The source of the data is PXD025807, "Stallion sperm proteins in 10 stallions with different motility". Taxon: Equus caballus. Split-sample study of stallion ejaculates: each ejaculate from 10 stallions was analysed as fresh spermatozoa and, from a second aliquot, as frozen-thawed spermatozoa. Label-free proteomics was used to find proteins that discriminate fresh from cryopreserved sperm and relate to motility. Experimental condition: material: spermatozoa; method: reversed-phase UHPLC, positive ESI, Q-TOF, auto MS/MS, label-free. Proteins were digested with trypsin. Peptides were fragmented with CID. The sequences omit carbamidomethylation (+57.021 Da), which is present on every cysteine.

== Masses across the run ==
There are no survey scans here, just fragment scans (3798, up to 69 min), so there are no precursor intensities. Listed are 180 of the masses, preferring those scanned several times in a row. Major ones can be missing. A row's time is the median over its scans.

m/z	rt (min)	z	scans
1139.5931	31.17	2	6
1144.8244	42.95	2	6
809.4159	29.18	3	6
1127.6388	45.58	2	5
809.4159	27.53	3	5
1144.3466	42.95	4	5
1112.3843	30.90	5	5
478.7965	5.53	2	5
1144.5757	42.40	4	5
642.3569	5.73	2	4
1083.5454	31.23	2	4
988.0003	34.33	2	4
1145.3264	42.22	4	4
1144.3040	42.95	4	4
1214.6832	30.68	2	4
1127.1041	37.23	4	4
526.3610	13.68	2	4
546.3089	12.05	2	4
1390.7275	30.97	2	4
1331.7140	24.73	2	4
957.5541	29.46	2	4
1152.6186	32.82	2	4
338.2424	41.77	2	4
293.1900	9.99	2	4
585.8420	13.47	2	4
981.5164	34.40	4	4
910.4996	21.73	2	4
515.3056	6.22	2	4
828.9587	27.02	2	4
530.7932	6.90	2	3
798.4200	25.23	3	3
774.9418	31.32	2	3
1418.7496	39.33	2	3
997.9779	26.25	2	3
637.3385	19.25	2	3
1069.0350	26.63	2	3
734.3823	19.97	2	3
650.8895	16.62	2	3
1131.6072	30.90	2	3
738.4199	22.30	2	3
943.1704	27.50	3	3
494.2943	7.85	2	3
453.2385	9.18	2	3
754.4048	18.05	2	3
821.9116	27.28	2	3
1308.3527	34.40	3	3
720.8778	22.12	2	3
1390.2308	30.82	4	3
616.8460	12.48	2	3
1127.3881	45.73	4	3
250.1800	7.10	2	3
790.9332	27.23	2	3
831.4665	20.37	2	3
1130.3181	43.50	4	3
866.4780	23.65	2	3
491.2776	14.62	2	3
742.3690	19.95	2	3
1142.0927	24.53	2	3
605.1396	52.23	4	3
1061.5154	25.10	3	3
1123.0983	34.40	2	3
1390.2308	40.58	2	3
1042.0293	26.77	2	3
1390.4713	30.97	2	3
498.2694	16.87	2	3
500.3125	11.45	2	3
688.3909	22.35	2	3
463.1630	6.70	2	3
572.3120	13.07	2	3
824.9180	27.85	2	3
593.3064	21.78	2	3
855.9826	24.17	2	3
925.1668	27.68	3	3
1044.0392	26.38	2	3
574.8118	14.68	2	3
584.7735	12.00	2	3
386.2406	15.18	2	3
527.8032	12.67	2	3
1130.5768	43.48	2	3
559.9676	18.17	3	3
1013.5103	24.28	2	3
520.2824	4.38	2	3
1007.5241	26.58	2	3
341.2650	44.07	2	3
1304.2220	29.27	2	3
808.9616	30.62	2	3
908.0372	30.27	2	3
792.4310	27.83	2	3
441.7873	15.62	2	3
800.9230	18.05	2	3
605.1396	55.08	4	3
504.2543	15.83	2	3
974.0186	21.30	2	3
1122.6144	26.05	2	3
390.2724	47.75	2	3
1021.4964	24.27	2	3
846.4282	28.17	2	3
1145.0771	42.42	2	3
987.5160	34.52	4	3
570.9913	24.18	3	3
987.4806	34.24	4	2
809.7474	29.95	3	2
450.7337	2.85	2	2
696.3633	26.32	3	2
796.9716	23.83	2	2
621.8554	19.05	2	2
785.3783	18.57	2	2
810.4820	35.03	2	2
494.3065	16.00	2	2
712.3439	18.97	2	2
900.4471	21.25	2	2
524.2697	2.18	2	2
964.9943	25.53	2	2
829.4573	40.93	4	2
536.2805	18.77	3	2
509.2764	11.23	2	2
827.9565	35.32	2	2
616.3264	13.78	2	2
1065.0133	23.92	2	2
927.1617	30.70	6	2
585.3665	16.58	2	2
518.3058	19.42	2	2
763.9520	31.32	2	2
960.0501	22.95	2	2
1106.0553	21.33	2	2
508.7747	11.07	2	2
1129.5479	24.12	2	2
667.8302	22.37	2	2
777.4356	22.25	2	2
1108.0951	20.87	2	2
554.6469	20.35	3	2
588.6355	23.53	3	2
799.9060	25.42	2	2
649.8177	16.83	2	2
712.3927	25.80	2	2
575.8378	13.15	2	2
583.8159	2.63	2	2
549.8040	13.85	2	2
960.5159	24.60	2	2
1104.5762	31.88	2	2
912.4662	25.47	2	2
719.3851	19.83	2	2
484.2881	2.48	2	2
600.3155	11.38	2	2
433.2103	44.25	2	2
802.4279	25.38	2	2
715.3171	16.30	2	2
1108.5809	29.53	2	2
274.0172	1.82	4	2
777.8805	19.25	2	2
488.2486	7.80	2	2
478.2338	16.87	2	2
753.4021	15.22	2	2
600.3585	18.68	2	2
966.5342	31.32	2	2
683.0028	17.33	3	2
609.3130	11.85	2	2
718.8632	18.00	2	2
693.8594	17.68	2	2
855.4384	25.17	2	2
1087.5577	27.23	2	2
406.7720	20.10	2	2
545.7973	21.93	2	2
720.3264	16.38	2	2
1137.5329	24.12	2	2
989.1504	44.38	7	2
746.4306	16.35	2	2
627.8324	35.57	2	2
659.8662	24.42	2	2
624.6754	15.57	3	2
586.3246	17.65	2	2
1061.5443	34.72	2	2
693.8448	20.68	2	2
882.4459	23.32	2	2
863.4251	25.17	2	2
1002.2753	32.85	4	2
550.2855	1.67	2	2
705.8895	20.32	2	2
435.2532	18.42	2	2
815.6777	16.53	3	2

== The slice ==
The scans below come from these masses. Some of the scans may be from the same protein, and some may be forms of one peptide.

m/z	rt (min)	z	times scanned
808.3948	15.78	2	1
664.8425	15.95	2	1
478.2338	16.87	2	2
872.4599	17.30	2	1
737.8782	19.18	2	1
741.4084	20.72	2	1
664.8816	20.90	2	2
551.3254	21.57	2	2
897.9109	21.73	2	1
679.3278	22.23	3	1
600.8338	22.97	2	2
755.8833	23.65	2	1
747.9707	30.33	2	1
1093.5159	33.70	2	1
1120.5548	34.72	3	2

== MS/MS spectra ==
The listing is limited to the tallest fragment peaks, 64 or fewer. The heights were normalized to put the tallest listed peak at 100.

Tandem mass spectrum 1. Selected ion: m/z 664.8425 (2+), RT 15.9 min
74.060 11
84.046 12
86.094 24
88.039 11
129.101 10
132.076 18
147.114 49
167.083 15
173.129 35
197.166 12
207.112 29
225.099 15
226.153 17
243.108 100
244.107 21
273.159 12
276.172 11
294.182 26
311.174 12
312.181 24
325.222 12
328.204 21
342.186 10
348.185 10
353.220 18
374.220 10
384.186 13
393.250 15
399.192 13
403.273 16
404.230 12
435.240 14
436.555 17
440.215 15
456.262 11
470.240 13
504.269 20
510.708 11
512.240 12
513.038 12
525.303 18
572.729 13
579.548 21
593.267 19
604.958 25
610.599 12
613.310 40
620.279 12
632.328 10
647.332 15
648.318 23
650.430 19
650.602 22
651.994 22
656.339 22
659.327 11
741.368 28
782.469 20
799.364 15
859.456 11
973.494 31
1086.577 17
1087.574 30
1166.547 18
Fragment annotation: 84.05 = imm. E-18 | 86.09 = imm. L/I | 88.04 = imm. D | 147.11 = y1 | 225.10 = b2-18 | 243.11 = b2 | 328.20 = a3 | 470.24 = b4 | 504.27 = y4 | 632.33 = y5 | 656.34 = p-17^2 | 859.46 = y7 | 973.49 = y8 | 1086.58 = y9
Match: NQLNQVQDELK
Confidence: 99%
Not ruled out: none close

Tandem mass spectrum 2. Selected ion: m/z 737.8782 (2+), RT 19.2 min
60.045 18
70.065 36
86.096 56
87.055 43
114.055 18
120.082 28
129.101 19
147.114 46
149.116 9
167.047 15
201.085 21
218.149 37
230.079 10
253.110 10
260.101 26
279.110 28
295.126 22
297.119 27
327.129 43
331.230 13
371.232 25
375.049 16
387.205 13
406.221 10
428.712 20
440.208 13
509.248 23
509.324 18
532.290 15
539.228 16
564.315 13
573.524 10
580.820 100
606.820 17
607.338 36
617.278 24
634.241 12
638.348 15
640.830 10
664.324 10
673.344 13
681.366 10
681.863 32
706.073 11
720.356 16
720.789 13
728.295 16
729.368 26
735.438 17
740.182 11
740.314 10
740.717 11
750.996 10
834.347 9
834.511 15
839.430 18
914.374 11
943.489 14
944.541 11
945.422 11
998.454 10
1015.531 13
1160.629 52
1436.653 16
Fragment annotation: 60.05 = imm. S | 70.07 = imm. P | 86.10 = imm. L/I | 87.06 = imm. N | 114.06 = b1 | 120.08 = imm. F | 129.10 = y1-18 | 147.11 = y1 | 201.09 = b2 | 218.15 = y2 | 230.08 = ND internal | 297.12 = b3-18 | 327.13 = PND internal | 331.23 = y3 | 532.29 = y9^2 | 580.82 = y10^2 | 607.34 = y5 | 681.37 = y12^2 | 729.37 = p-17^2 | 735.44 = y6 | 740.31 = b7 | 834.51 = y7 | 1160.63 = y10
Match: [Acetyl]-ASNPNDVKEFLAK
Confidence: 99%
Not ruled out: none close

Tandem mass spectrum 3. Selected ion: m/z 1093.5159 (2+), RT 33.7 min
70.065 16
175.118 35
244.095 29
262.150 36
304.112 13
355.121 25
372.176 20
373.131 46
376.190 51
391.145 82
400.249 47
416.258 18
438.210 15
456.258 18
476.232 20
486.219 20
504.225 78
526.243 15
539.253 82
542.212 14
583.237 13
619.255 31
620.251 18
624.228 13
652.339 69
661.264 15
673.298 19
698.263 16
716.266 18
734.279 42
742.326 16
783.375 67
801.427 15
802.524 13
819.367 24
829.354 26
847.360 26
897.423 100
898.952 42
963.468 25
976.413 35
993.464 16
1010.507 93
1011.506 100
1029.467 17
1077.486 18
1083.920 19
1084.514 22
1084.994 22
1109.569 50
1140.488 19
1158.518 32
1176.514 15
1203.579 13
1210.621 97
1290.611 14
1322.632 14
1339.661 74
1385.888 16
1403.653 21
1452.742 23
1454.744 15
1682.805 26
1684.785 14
Fragment annotation: 175.12 = y1 | 244.10 = b3-18 | 262.15 = y2 | 304.11 = SSE internal | 373.13 = b4-18 | 376.19 = y3 | 391.15 = b4 | 476.23 = a5 | 486.22 = b5-18 | 504.23 = b5 | 539.25 = y4 | 619.26 = b6 | 652.34 = y5 | 716.27 = b7-18 | 734.28 = b7 | 783.38 = y6 | 819.37 = a8 | 829.35 = b8-18 | 847.36 = b8 | 897.42 = y7 | 976.41 = b9 | 993.46 = y8-17 | 1010.51 = y8 | 1011.51 = y8+i | 1084.51 = p-18^2 | 1084.99 = p-17^2 | 1109.57 = y9 | 1158.52 = b11-18 | 1176.51 = b11 | 1210.62 = y10 | 1322.63 = y11-17 | 1339.66 = y11 | 1403.65 = b13 | 1452.74 = y12 | 1682.81 = y14
Match: SSSEIDDIETVINMLYNSR
Confidence: 99%
Not ruled out: none close

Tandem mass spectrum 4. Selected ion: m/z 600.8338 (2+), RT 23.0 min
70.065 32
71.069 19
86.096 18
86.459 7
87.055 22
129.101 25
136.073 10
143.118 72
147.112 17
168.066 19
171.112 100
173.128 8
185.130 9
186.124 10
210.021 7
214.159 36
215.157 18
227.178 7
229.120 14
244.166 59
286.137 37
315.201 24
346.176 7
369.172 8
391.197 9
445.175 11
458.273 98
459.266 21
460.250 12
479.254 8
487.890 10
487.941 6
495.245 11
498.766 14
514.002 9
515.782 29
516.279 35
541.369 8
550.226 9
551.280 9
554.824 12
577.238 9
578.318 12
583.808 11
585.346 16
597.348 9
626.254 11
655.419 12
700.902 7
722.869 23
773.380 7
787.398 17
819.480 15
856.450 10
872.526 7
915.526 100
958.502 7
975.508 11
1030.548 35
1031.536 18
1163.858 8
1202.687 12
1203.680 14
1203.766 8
Fragment annotation: 70.07 = imm. P | 86.10 = imm. L/I | 87.06 = imm. N | 129.10 = y1-18 | 136.07 = imm. Y | 143.12 = a2 | 147.11 = y1 | 171.11 = b2 | 185.13 = LA internal | 244.17 = y2 | 286.14 = b3 | 315.20 = y3 | 391.20 = YNI internal | 458.27 = y8^2 | 515.78 = y9^2 | 516.28 = y9^2+i | 541.37 = y5 | 655.42 = y6 | 773.38 = b7 | 915.53 = y8 | 1030.55 = y9
Match: GLDPYNILAPK
Confidence: 99%
Not ruled out: none close

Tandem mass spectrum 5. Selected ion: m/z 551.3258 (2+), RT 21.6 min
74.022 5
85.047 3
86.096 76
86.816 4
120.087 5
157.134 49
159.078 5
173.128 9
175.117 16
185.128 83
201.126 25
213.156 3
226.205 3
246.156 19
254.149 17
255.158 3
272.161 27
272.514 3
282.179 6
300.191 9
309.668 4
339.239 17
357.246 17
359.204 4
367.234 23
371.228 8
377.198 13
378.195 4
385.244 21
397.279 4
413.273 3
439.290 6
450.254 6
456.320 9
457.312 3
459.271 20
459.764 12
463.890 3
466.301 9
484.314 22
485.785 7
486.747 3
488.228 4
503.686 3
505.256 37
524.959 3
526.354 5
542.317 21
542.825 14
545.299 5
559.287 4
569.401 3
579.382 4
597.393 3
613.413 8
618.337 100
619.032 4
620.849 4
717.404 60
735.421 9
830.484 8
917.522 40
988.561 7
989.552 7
Fragment annotation: 86.10 = imm. L/I | 157.13 = a2 | 159.08 = AS internal | 175.12 = y1 | 185.13 = b2 | 246.16 = y2 | 254.15 = b3-18 | 272.16 = b3 | 282.18 = SLV-18 internal | 300.19 = SLV internal | 309.67 = y5^2 | 357.25 = a4 | 359.20 = y6^2 | 367.23 = b4-18 | 371.23 = ASLV internal | 377.20 = y3 | 385.24 = b4 | 413.27 = SLVI internal | 450.25 = y8-18^2 | 456.32 = a5 | 459.27 = y8^2 | 466.30 = b5-18 | 484.31 = b5 | 485.79 = y9-18^2 | 488.23 = y4-17 | 505.26 = y4 | 542.32 = p-18^2 | 569.40 = a6 | 579.38 = b6-18 | 597.39 = b6 | 618.34 = y5 | 717.40 = y6 | 830.48 = y7 | 917.52 = y8 | 988.56 = y9
Match: LASLVIQMAR
Confidence: 99%
Not ruled out: none close

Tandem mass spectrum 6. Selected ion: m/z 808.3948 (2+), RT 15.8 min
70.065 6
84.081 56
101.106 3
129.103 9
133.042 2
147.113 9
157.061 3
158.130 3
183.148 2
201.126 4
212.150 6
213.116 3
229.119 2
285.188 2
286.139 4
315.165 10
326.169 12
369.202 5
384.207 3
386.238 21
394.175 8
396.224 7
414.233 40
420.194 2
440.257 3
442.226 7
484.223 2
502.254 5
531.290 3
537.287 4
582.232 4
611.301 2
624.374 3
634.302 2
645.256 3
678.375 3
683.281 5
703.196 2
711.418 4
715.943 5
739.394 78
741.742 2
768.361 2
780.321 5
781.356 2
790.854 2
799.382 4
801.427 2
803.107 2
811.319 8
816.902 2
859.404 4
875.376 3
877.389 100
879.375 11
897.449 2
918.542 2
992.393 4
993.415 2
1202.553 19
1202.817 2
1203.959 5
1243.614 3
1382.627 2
Fragment annotation: 70.07 = imm. P | 84.08 = imm. K-17 | 101.11 = a1 | 129.10 = y1-18 | 133.04 = imm. C(cam) | 147.11 = y1 | 158.13 = a2 | 229.12 = EV internal | 286.14 = GEV internal | 315.17 = b3 | 326.17 = EVP internal | 386.24 = a4 | 394.18 = y3 | 396.22 = b4-18 | 414.23 = b4 | 484.22 = PPTGM internal | 537.29 = b11-18^2 | 582.23 = y5 | 624.37 = b6 | 683.28 = y6 | 739.39 = b7 | 799.38 = p-18^2 | 877.39 = y8 | 1202.55 = y11 | 1382.63 = b13
Match: KGEVPIDPPTGMCSK
Confidence: 99%
Not ruled out: none close

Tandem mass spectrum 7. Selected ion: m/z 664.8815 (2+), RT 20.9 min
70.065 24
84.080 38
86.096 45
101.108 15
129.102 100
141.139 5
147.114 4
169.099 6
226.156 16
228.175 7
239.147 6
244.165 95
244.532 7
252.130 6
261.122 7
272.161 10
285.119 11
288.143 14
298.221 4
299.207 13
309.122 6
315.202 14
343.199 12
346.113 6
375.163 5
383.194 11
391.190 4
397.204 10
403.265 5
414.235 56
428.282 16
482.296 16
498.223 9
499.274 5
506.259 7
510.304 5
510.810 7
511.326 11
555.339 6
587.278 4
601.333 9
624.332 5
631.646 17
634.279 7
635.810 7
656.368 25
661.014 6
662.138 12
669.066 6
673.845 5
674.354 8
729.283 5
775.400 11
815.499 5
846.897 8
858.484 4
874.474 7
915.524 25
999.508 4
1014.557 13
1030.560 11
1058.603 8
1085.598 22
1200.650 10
Against scan 4, the neutral mass is about 128.10 Da heavier. Recurring here: scan 4's y1, y2, y3, y8 and y9. Moved by the same mass: that scan's b2 to 299.21 (b3 here), b3 to 414.24 (b4 here).
Fragment annotation: 70.07 = imm. P | 84.08 = imm. K-17 | 86.10 = imm. L/I | 101.11 = a1 | 129.10 = y1-18 | 147.11 = y1 | 169.10 = b2-17 | 226.16 = y2-18 | 244.17 = y2 | 261.12 = PY internal | 299.21 = b3 | 315.20 = y3 | 375.16 = PYN internal | 383.19 = GLDP internal | 397.20 = b4-17 | 414.24 = b4 | 428.28 = y4 | 499.27 = b9-17^2 | 601.33 = PYNIL internal | 656.37 = p-17^2 | 674.35 = b6 | 915.52 = y8 | 1014.56 = b9 | 1030.56 = y9 | 1085.60 = b10 | 1200.65 = y11
Match: KGLDPYNILAPK
Confidence: 99%
Not ruled out: none close

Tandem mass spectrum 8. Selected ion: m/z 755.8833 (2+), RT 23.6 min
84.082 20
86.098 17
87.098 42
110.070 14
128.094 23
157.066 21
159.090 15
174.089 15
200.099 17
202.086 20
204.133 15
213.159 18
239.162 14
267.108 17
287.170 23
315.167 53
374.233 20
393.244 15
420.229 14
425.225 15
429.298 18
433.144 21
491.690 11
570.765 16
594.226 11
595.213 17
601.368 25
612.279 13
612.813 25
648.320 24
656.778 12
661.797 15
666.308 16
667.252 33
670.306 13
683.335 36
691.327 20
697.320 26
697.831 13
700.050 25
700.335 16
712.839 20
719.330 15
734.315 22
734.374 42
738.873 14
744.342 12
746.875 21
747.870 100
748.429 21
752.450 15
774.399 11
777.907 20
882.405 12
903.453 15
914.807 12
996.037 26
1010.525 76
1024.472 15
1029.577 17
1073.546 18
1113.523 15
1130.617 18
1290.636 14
Fragment annotation: 84.08 = imm. K-17 | 86.10 = imm. L/I | 159.09 = imm. W | 174.09 = a2 | 202.09 = b2 | 204.13 = y2 | 287.17 = a3 | 315.17 = b3 | 746.88 = p-18^2 | 1010.53 = y10 | 1290.64 = b12-17
Match: SNLWPGAYAYAIGK
Confidence: 80%
Not ruled out: none close

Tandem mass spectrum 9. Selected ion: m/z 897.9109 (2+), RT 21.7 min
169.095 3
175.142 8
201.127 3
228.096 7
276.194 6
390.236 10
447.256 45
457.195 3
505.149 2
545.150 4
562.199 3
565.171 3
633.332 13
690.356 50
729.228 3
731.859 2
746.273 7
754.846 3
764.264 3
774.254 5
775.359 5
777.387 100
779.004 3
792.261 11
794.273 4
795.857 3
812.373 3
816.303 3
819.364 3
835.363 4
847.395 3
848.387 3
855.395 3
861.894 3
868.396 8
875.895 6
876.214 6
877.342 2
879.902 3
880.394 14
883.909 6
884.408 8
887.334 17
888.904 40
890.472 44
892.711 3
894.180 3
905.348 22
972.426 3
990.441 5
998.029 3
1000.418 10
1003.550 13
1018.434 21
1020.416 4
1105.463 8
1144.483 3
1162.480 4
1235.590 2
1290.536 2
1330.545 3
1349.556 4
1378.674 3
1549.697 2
Fragment annotation: no ion series assigned
Match: no reliable match

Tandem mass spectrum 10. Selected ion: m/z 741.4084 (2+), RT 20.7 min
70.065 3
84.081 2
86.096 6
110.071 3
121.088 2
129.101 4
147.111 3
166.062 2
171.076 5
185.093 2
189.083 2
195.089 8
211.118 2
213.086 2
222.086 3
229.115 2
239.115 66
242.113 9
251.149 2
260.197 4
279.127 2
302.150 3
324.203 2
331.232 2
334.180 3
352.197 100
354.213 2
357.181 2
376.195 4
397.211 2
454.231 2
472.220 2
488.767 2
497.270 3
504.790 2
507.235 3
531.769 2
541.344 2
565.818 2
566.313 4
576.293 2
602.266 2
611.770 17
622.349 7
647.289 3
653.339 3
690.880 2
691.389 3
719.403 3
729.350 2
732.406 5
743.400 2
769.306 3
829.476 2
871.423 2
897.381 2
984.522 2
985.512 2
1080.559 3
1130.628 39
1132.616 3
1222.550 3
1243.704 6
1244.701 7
Fragment annotation: 70.07 = imm. P | 84.08 = imm. K-17 | 86.10 = imm. L/I | 110.07 = imm. H | 129.10 = y1-18 | 147.11 = y1 | 211.12 = a2 | 239.12 = b2 | 251.15 = HL internal | 260.20 = y2 | 302.15 = PGF internal | 324.20 = a3 | 331.23 = y3 | 352.20 = b3 | 488.77 = y9^2 | 531.77 = b10-18^2 | 565.82 = y11^2 | 576.29 = b11^2 | 622.35 = y12^2 | 653.34 = b6 | 690.88 = y13^2 | 732.41 = p-18^2 | 829.48 = y8 | 1080.56 = b10 | 1130.63 = y11 | 1243.70 = y12 | 1244.70 = y12+i
Match: THLPGFVEQAAALK
Confidence: 99%
Not ruled out: none close

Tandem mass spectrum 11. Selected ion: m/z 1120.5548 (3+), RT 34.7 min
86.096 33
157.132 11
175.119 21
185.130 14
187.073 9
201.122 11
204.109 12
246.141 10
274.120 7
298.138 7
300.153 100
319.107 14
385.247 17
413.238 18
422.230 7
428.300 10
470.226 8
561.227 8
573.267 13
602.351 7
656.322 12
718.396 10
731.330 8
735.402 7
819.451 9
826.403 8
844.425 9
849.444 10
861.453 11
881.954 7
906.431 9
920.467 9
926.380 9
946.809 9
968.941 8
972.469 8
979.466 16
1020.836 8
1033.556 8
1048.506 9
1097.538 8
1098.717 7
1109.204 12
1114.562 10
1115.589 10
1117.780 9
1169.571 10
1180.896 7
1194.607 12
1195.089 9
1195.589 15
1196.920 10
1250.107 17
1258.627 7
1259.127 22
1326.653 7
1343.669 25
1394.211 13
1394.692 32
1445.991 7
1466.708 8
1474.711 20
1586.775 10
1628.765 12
Fragment annotation: 86.10 = imm. L/I | 157.13 = a2 | 175.12 = y1 | 185.13 = b2 | 187.07 = AD internal | 201.12 = SL internal | 274.12 = LC internal | 300.15 = b3 | 319.11 = CTG internal | 385.25 = a4 | 413.24 = b4 | 573.27 = b5 | 731.33 = b7 | 819.45 = y7 | 826.40 = b8-18 | 844.43 = b8 | 972.47 = b9 | 979.47 = y19^2 | 1020.84 = y29^3 | 1114.56 = p-18^3 | 1194.61 = y23^2 | 1250.11 = y24-17^2 | 1258.63 = y24^2 | 1343.67 = y26^2 | 1394.21 = y27^2 | 1586.78 = y16
Match: LADLCTGLQGFLIFHSFGGGTGSGFASLLMER
Confidence: 90%
Not ruled out: none close

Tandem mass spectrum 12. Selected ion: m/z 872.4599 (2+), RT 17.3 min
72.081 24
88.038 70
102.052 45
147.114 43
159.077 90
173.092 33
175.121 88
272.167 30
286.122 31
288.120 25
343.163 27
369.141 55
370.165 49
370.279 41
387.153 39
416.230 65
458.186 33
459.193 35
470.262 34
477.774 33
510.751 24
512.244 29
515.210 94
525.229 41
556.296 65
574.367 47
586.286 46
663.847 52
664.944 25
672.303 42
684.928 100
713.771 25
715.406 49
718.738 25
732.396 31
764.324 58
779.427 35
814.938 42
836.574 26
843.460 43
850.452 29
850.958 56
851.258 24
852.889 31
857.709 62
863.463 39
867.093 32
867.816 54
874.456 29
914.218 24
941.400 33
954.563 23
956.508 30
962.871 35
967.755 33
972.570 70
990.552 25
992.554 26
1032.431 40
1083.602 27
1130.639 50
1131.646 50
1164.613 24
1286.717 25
Fragment annotation: 72.08 = imm. V | 88.04 = a1 | 147.11 = y1 | 159.08 = a2 | 288.12 = a3 | 343.16 = AEAA internal | 369.14 = b4-18 | 387.15 = b4 | 458.19 = b5 | 470.26 = PLSTA internal | 515.21 = b6 | 779.43 = y16^2 | 814.94 = y17^2 | 863.46 = p-18^2 | 954.56 = y9-18 | 972.57 = y9 | 1130.64 = y11 | 1131.65 = y11+i | 1286.72 = y13
Match: DAEAAGVGTPLSTAIDKK
Confidence: 90%
Not ruled out: none close

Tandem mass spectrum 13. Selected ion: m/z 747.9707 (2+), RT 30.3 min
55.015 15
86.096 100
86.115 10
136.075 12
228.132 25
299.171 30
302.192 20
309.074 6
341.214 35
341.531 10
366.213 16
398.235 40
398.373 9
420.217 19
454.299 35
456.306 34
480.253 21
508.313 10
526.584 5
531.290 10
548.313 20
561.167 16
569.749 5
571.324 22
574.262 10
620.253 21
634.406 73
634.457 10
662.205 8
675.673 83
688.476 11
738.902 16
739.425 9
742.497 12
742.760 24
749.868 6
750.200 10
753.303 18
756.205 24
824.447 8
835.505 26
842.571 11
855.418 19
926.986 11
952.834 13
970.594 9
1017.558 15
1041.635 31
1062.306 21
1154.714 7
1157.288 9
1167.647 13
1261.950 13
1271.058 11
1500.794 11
Fragment annotation: 86.10 = imm. L/I | 228.13 = b2 | 341.21 = b3 | 454.30 = b4 | 508.31 = b5-17 | 634.41 = y11^2 | 742.50 = y6 | 970.59 = y8 | 1041.64 = y9 | 1154.71 = y10
Match: NLLLAEVINVIKR
Confidence: 90%
Not ruled out: none close

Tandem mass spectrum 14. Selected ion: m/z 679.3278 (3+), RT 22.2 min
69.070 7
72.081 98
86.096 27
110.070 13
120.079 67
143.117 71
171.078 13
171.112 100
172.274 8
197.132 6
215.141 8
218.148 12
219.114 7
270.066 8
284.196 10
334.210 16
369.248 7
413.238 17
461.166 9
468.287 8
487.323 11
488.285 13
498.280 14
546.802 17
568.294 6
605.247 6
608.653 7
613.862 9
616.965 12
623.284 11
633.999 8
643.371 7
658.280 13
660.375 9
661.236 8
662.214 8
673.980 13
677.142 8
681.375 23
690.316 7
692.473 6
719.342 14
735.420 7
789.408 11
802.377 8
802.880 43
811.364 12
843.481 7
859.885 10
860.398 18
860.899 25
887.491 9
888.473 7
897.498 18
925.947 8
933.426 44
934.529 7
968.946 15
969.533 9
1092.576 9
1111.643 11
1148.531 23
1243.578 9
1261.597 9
Fragment annotation: 72.08 = imm. V | 86.10 = imm. L/I | 110.07 = imm. H | 120.08 = imm. F | 143.12 = a2 | 171.11 = b2 | 218.15 = y2 | 284.20 = AVL internal | 468.29 = y4 | 605.25 = b6 | 658.28 = b7-18 | 802.38 = y15^2 | 859.89 = y16^2 | 933.43 = y17^2 | 968.95 = y18^2 | 1148.53 = y10 | 1243.58 = y11-18 | 1261.60 = y11
Match: VAFDGDAVLFSDESDHIAK
Confidence: 99%
Not ruled out: none close

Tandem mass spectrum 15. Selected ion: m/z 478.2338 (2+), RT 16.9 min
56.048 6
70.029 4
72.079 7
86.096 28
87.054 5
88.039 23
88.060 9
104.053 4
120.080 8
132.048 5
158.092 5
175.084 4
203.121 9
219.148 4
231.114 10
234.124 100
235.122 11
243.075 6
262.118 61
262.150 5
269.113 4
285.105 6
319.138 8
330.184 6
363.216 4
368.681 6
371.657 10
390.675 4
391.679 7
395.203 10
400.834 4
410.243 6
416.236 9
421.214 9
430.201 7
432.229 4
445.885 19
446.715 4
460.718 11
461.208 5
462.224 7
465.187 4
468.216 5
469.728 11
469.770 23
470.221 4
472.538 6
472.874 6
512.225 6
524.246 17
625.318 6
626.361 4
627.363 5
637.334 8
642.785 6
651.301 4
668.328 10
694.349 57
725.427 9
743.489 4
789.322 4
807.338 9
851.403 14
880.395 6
Fragment annotation: 86.10 = imm. L/I | 87.05 = a1 | 120.08 = imm. F | 158.09 = y1-17 | 234.12 = a2 | 262.12 = b2 | 319.14 = b3 | 395.20 = y3 | 421.21 = y7^2 | 432.23 = b4 | 469.73 = p-17^2 | 524.25 = y4 | 637.33 = y5 | 694.35 = y6
Match: NFGLEGYR
Confidence: 98%
Not ruled out: none close

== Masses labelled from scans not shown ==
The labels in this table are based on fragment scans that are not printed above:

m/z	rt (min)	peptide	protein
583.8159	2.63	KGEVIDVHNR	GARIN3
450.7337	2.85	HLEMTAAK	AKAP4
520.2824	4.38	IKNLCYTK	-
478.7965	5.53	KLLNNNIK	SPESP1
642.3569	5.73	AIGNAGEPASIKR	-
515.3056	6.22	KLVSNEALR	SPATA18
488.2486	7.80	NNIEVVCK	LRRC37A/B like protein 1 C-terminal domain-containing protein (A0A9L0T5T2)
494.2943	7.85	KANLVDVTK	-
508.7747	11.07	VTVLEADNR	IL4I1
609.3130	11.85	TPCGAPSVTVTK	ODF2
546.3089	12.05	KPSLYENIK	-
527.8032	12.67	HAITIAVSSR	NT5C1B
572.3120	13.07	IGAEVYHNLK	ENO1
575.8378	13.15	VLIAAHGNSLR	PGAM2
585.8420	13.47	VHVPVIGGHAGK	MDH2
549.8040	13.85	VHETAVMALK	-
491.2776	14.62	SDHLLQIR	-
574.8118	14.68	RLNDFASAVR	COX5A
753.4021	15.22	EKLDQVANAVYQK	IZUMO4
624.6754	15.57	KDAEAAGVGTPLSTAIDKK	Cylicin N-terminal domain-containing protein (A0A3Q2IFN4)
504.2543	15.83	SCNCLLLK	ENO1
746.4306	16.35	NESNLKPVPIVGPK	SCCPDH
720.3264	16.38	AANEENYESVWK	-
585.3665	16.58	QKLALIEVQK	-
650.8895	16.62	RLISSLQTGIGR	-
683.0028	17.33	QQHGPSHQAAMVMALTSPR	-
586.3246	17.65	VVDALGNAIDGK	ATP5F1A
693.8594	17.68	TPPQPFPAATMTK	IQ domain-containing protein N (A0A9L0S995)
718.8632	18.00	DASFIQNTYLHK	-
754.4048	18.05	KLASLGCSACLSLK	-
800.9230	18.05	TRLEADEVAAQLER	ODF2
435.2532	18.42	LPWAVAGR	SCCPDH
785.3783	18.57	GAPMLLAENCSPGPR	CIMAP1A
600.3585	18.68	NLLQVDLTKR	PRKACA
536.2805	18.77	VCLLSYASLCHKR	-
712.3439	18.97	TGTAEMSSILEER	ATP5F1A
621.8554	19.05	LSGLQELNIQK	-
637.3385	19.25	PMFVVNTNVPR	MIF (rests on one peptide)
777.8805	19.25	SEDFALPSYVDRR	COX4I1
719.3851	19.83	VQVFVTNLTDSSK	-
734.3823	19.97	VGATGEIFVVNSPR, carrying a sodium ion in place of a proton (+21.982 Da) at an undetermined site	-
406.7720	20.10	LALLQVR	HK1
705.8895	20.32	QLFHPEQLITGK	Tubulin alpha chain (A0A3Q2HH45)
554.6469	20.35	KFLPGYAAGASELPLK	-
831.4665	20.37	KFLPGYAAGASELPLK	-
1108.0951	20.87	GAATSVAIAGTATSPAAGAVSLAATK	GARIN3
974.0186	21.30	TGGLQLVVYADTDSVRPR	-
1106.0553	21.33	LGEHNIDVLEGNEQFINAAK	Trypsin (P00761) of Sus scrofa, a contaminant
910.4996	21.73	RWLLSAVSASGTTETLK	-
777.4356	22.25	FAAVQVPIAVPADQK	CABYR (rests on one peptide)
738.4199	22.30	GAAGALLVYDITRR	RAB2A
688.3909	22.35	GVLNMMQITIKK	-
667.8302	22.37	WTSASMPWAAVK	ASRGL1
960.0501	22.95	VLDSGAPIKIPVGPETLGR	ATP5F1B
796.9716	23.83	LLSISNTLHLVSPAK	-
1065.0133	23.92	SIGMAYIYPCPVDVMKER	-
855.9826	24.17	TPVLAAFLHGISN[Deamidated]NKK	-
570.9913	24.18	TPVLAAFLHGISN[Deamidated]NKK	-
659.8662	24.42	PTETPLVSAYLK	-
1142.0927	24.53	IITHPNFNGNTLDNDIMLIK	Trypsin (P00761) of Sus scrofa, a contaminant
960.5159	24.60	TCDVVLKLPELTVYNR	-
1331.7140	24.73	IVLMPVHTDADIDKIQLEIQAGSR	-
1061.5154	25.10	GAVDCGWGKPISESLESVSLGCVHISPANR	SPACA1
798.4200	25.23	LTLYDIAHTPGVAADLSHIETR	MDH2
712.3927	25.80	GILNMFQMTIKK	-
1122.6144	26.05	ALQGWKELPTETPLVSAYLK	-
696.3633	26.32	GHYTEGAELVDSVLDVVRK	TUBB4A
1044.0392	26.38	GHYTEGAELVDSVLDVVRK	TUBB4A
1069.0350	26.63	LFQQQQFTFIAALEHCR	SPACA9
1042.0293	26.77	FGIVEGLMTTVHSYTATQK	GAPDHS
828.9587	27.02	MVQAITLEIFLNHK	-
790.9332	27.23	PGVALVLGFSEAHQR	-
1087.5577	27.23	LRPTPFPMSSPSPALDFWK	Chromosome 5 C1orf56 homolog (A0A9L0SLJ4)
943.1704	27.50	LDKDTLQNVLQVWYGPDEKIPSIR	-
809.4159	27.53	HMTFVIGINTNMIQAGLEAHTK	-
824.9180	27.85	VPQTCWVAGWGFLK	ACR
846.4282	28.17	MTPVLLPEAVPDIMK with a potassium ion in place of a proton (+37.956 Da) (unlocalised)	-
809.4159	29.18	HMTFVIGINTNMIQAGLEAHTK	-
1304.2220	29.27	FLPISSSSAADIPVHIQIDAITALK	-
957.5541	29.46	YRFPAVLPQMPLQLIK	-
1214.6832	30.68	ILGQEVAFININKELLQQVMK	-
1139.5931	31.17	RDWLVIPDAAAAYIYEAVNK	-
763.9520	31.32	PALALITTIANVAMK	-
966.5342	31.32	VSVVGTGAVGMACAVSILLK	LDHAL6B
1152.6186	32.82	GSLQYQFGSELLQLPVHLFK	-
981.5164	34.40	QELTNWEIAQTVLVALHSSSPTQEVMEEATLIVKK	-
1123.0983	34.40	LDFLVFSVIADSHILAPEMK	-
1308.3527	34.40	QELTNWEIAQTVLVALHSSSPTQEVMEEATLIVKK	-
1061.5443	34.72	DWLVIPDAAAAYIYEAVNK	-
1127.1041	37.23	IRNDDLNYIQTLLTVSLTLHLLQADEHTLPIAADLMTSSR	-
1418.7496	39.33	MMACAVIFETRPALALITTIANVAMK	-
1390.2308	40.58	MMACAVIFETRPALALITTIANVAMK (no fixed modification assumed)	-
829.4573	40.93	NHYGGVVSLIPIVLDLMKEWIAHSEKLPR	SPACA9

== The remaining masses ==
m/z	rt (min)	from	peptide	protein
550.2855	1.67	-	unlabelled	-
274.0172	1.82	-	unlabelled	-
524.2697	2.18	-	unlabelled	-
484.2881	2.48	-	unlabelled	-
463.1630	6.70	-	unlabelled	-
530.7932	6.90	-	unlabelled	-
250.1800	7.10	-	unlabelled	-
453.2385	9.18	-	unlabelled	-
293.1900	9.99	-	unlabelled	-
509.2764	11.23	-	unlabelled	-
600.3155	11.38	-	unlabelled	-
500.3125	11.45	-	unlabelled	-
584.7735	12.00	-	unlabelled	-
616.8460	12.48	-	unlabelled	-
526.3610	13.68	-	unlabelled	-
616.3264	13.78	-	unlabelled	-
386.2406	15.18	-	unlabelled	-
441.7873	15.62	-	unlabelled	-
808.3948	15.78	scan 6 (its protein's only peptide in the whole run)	KGEVPIDPPTGMCSK	DEFB126 (rests on one peptide)
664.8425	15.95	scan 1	NQLNQVQDELK	a variant or close relative of SPATA18
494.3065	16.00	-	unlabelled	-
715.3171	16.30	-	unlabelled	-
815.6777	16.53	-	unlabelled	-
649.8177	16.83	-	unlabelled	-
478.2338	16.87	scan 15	NFGLEGYR	SPACA3
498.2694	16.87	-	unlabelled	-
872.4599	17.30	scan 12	DAEAAGVGTPLSTAIDKK	Cylicin N-terminal domain-containing protein (A0A3Q2IFN4)
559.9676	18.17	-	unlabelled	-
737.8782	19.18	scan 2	[Acetyl]-ASNPNDVKEFLAK	PRKACA
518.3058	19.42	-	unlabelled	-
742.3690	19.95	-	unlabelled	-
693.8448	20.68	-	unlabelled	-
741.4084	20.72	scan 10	THLPGFVEQAAALK	Peroxiredoxin-5 (A0A9L0TGT9)
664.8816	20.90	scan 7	KGLDPYNILAPK	ANKRD23
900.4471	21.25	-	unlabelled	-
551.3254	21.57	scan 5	LASLVIQMAR	AKAP4
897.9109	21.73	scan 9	unlabelled	-
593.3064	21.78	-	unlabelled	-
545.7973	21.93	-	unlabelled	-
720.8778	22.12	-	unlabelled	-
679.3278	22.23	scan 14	VAFDGDAVLFSDESDHIAK	NT5C1B
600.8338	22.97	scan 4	GLDPYNILAPK	ANKRD23
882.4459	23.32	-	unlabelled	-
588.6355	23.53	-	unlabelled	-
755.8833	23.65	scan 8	SNLWPGAYAYAIGK (uncertain)	RSPH6A, if the peptide is right
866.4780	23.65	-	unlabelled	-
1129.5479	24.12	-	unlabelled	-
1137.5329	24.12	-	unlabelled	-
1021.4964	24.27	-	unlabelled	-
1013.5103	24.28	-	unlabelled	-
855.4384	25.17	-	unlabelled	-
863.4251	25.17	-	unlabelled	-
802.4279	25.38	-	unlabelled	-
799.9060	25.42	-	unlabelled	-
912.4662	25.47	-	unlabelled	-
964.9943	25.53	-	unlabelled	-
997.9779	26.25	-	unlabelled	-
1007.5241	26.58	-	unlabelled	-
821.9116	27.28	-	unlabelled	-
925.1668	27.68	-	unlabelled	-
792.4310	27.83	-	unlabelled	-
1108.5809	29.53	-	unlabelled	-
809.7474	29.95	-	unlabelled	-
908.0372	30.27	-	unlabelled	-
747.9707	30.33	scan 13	NLLLAEVINVIKR	ABAT
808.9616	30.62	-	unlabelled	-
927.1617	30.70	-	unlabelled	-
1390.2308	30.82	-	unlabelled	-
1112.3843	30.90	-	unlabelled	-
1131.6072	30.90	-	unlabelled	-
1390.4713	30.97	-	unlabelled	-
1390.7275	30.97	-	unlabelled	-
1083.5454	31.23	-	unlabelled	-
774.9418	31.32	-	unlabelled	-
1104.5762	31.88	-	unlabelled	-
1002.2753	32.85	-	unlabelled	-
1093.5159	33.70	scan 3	SSSEIDDIETVINMLYNSR	SPESP1
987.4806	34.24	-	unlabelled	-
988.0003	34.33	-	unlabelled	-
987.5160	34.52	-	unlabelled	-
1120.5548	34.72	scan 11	LADLCTGLQGFLIFHSFGGGTGSGFASLLMER	Tubulin alpha chain (A0A3Q2HH45)
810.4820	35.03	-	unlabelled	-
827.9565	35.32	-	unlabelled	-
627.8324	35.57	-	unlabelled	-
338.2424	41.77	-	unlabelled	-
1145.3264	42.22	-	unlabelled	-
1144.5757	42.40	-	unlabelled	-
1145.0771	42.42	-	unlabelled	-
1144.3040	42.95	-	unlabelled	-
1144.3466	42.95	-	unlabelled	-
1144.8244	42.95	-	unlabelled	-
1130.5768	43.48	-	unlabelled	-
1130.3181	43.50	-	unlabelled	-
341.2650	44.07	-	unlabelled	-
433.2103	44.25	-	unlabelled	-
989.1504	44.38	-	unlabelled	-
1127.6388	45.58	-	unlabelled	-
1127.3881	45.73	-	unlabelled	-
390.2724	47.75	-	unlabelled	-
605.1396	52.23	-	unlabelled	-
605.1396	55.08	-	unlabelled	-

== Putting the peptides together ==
- Scans 4 and 7: 2 peptides of Cytochrome c oxidase subunit 5B, mitochondrial (ANKRD23, A0A3Q2HIK9). These scans cover residues 54-65 of its 126 residues.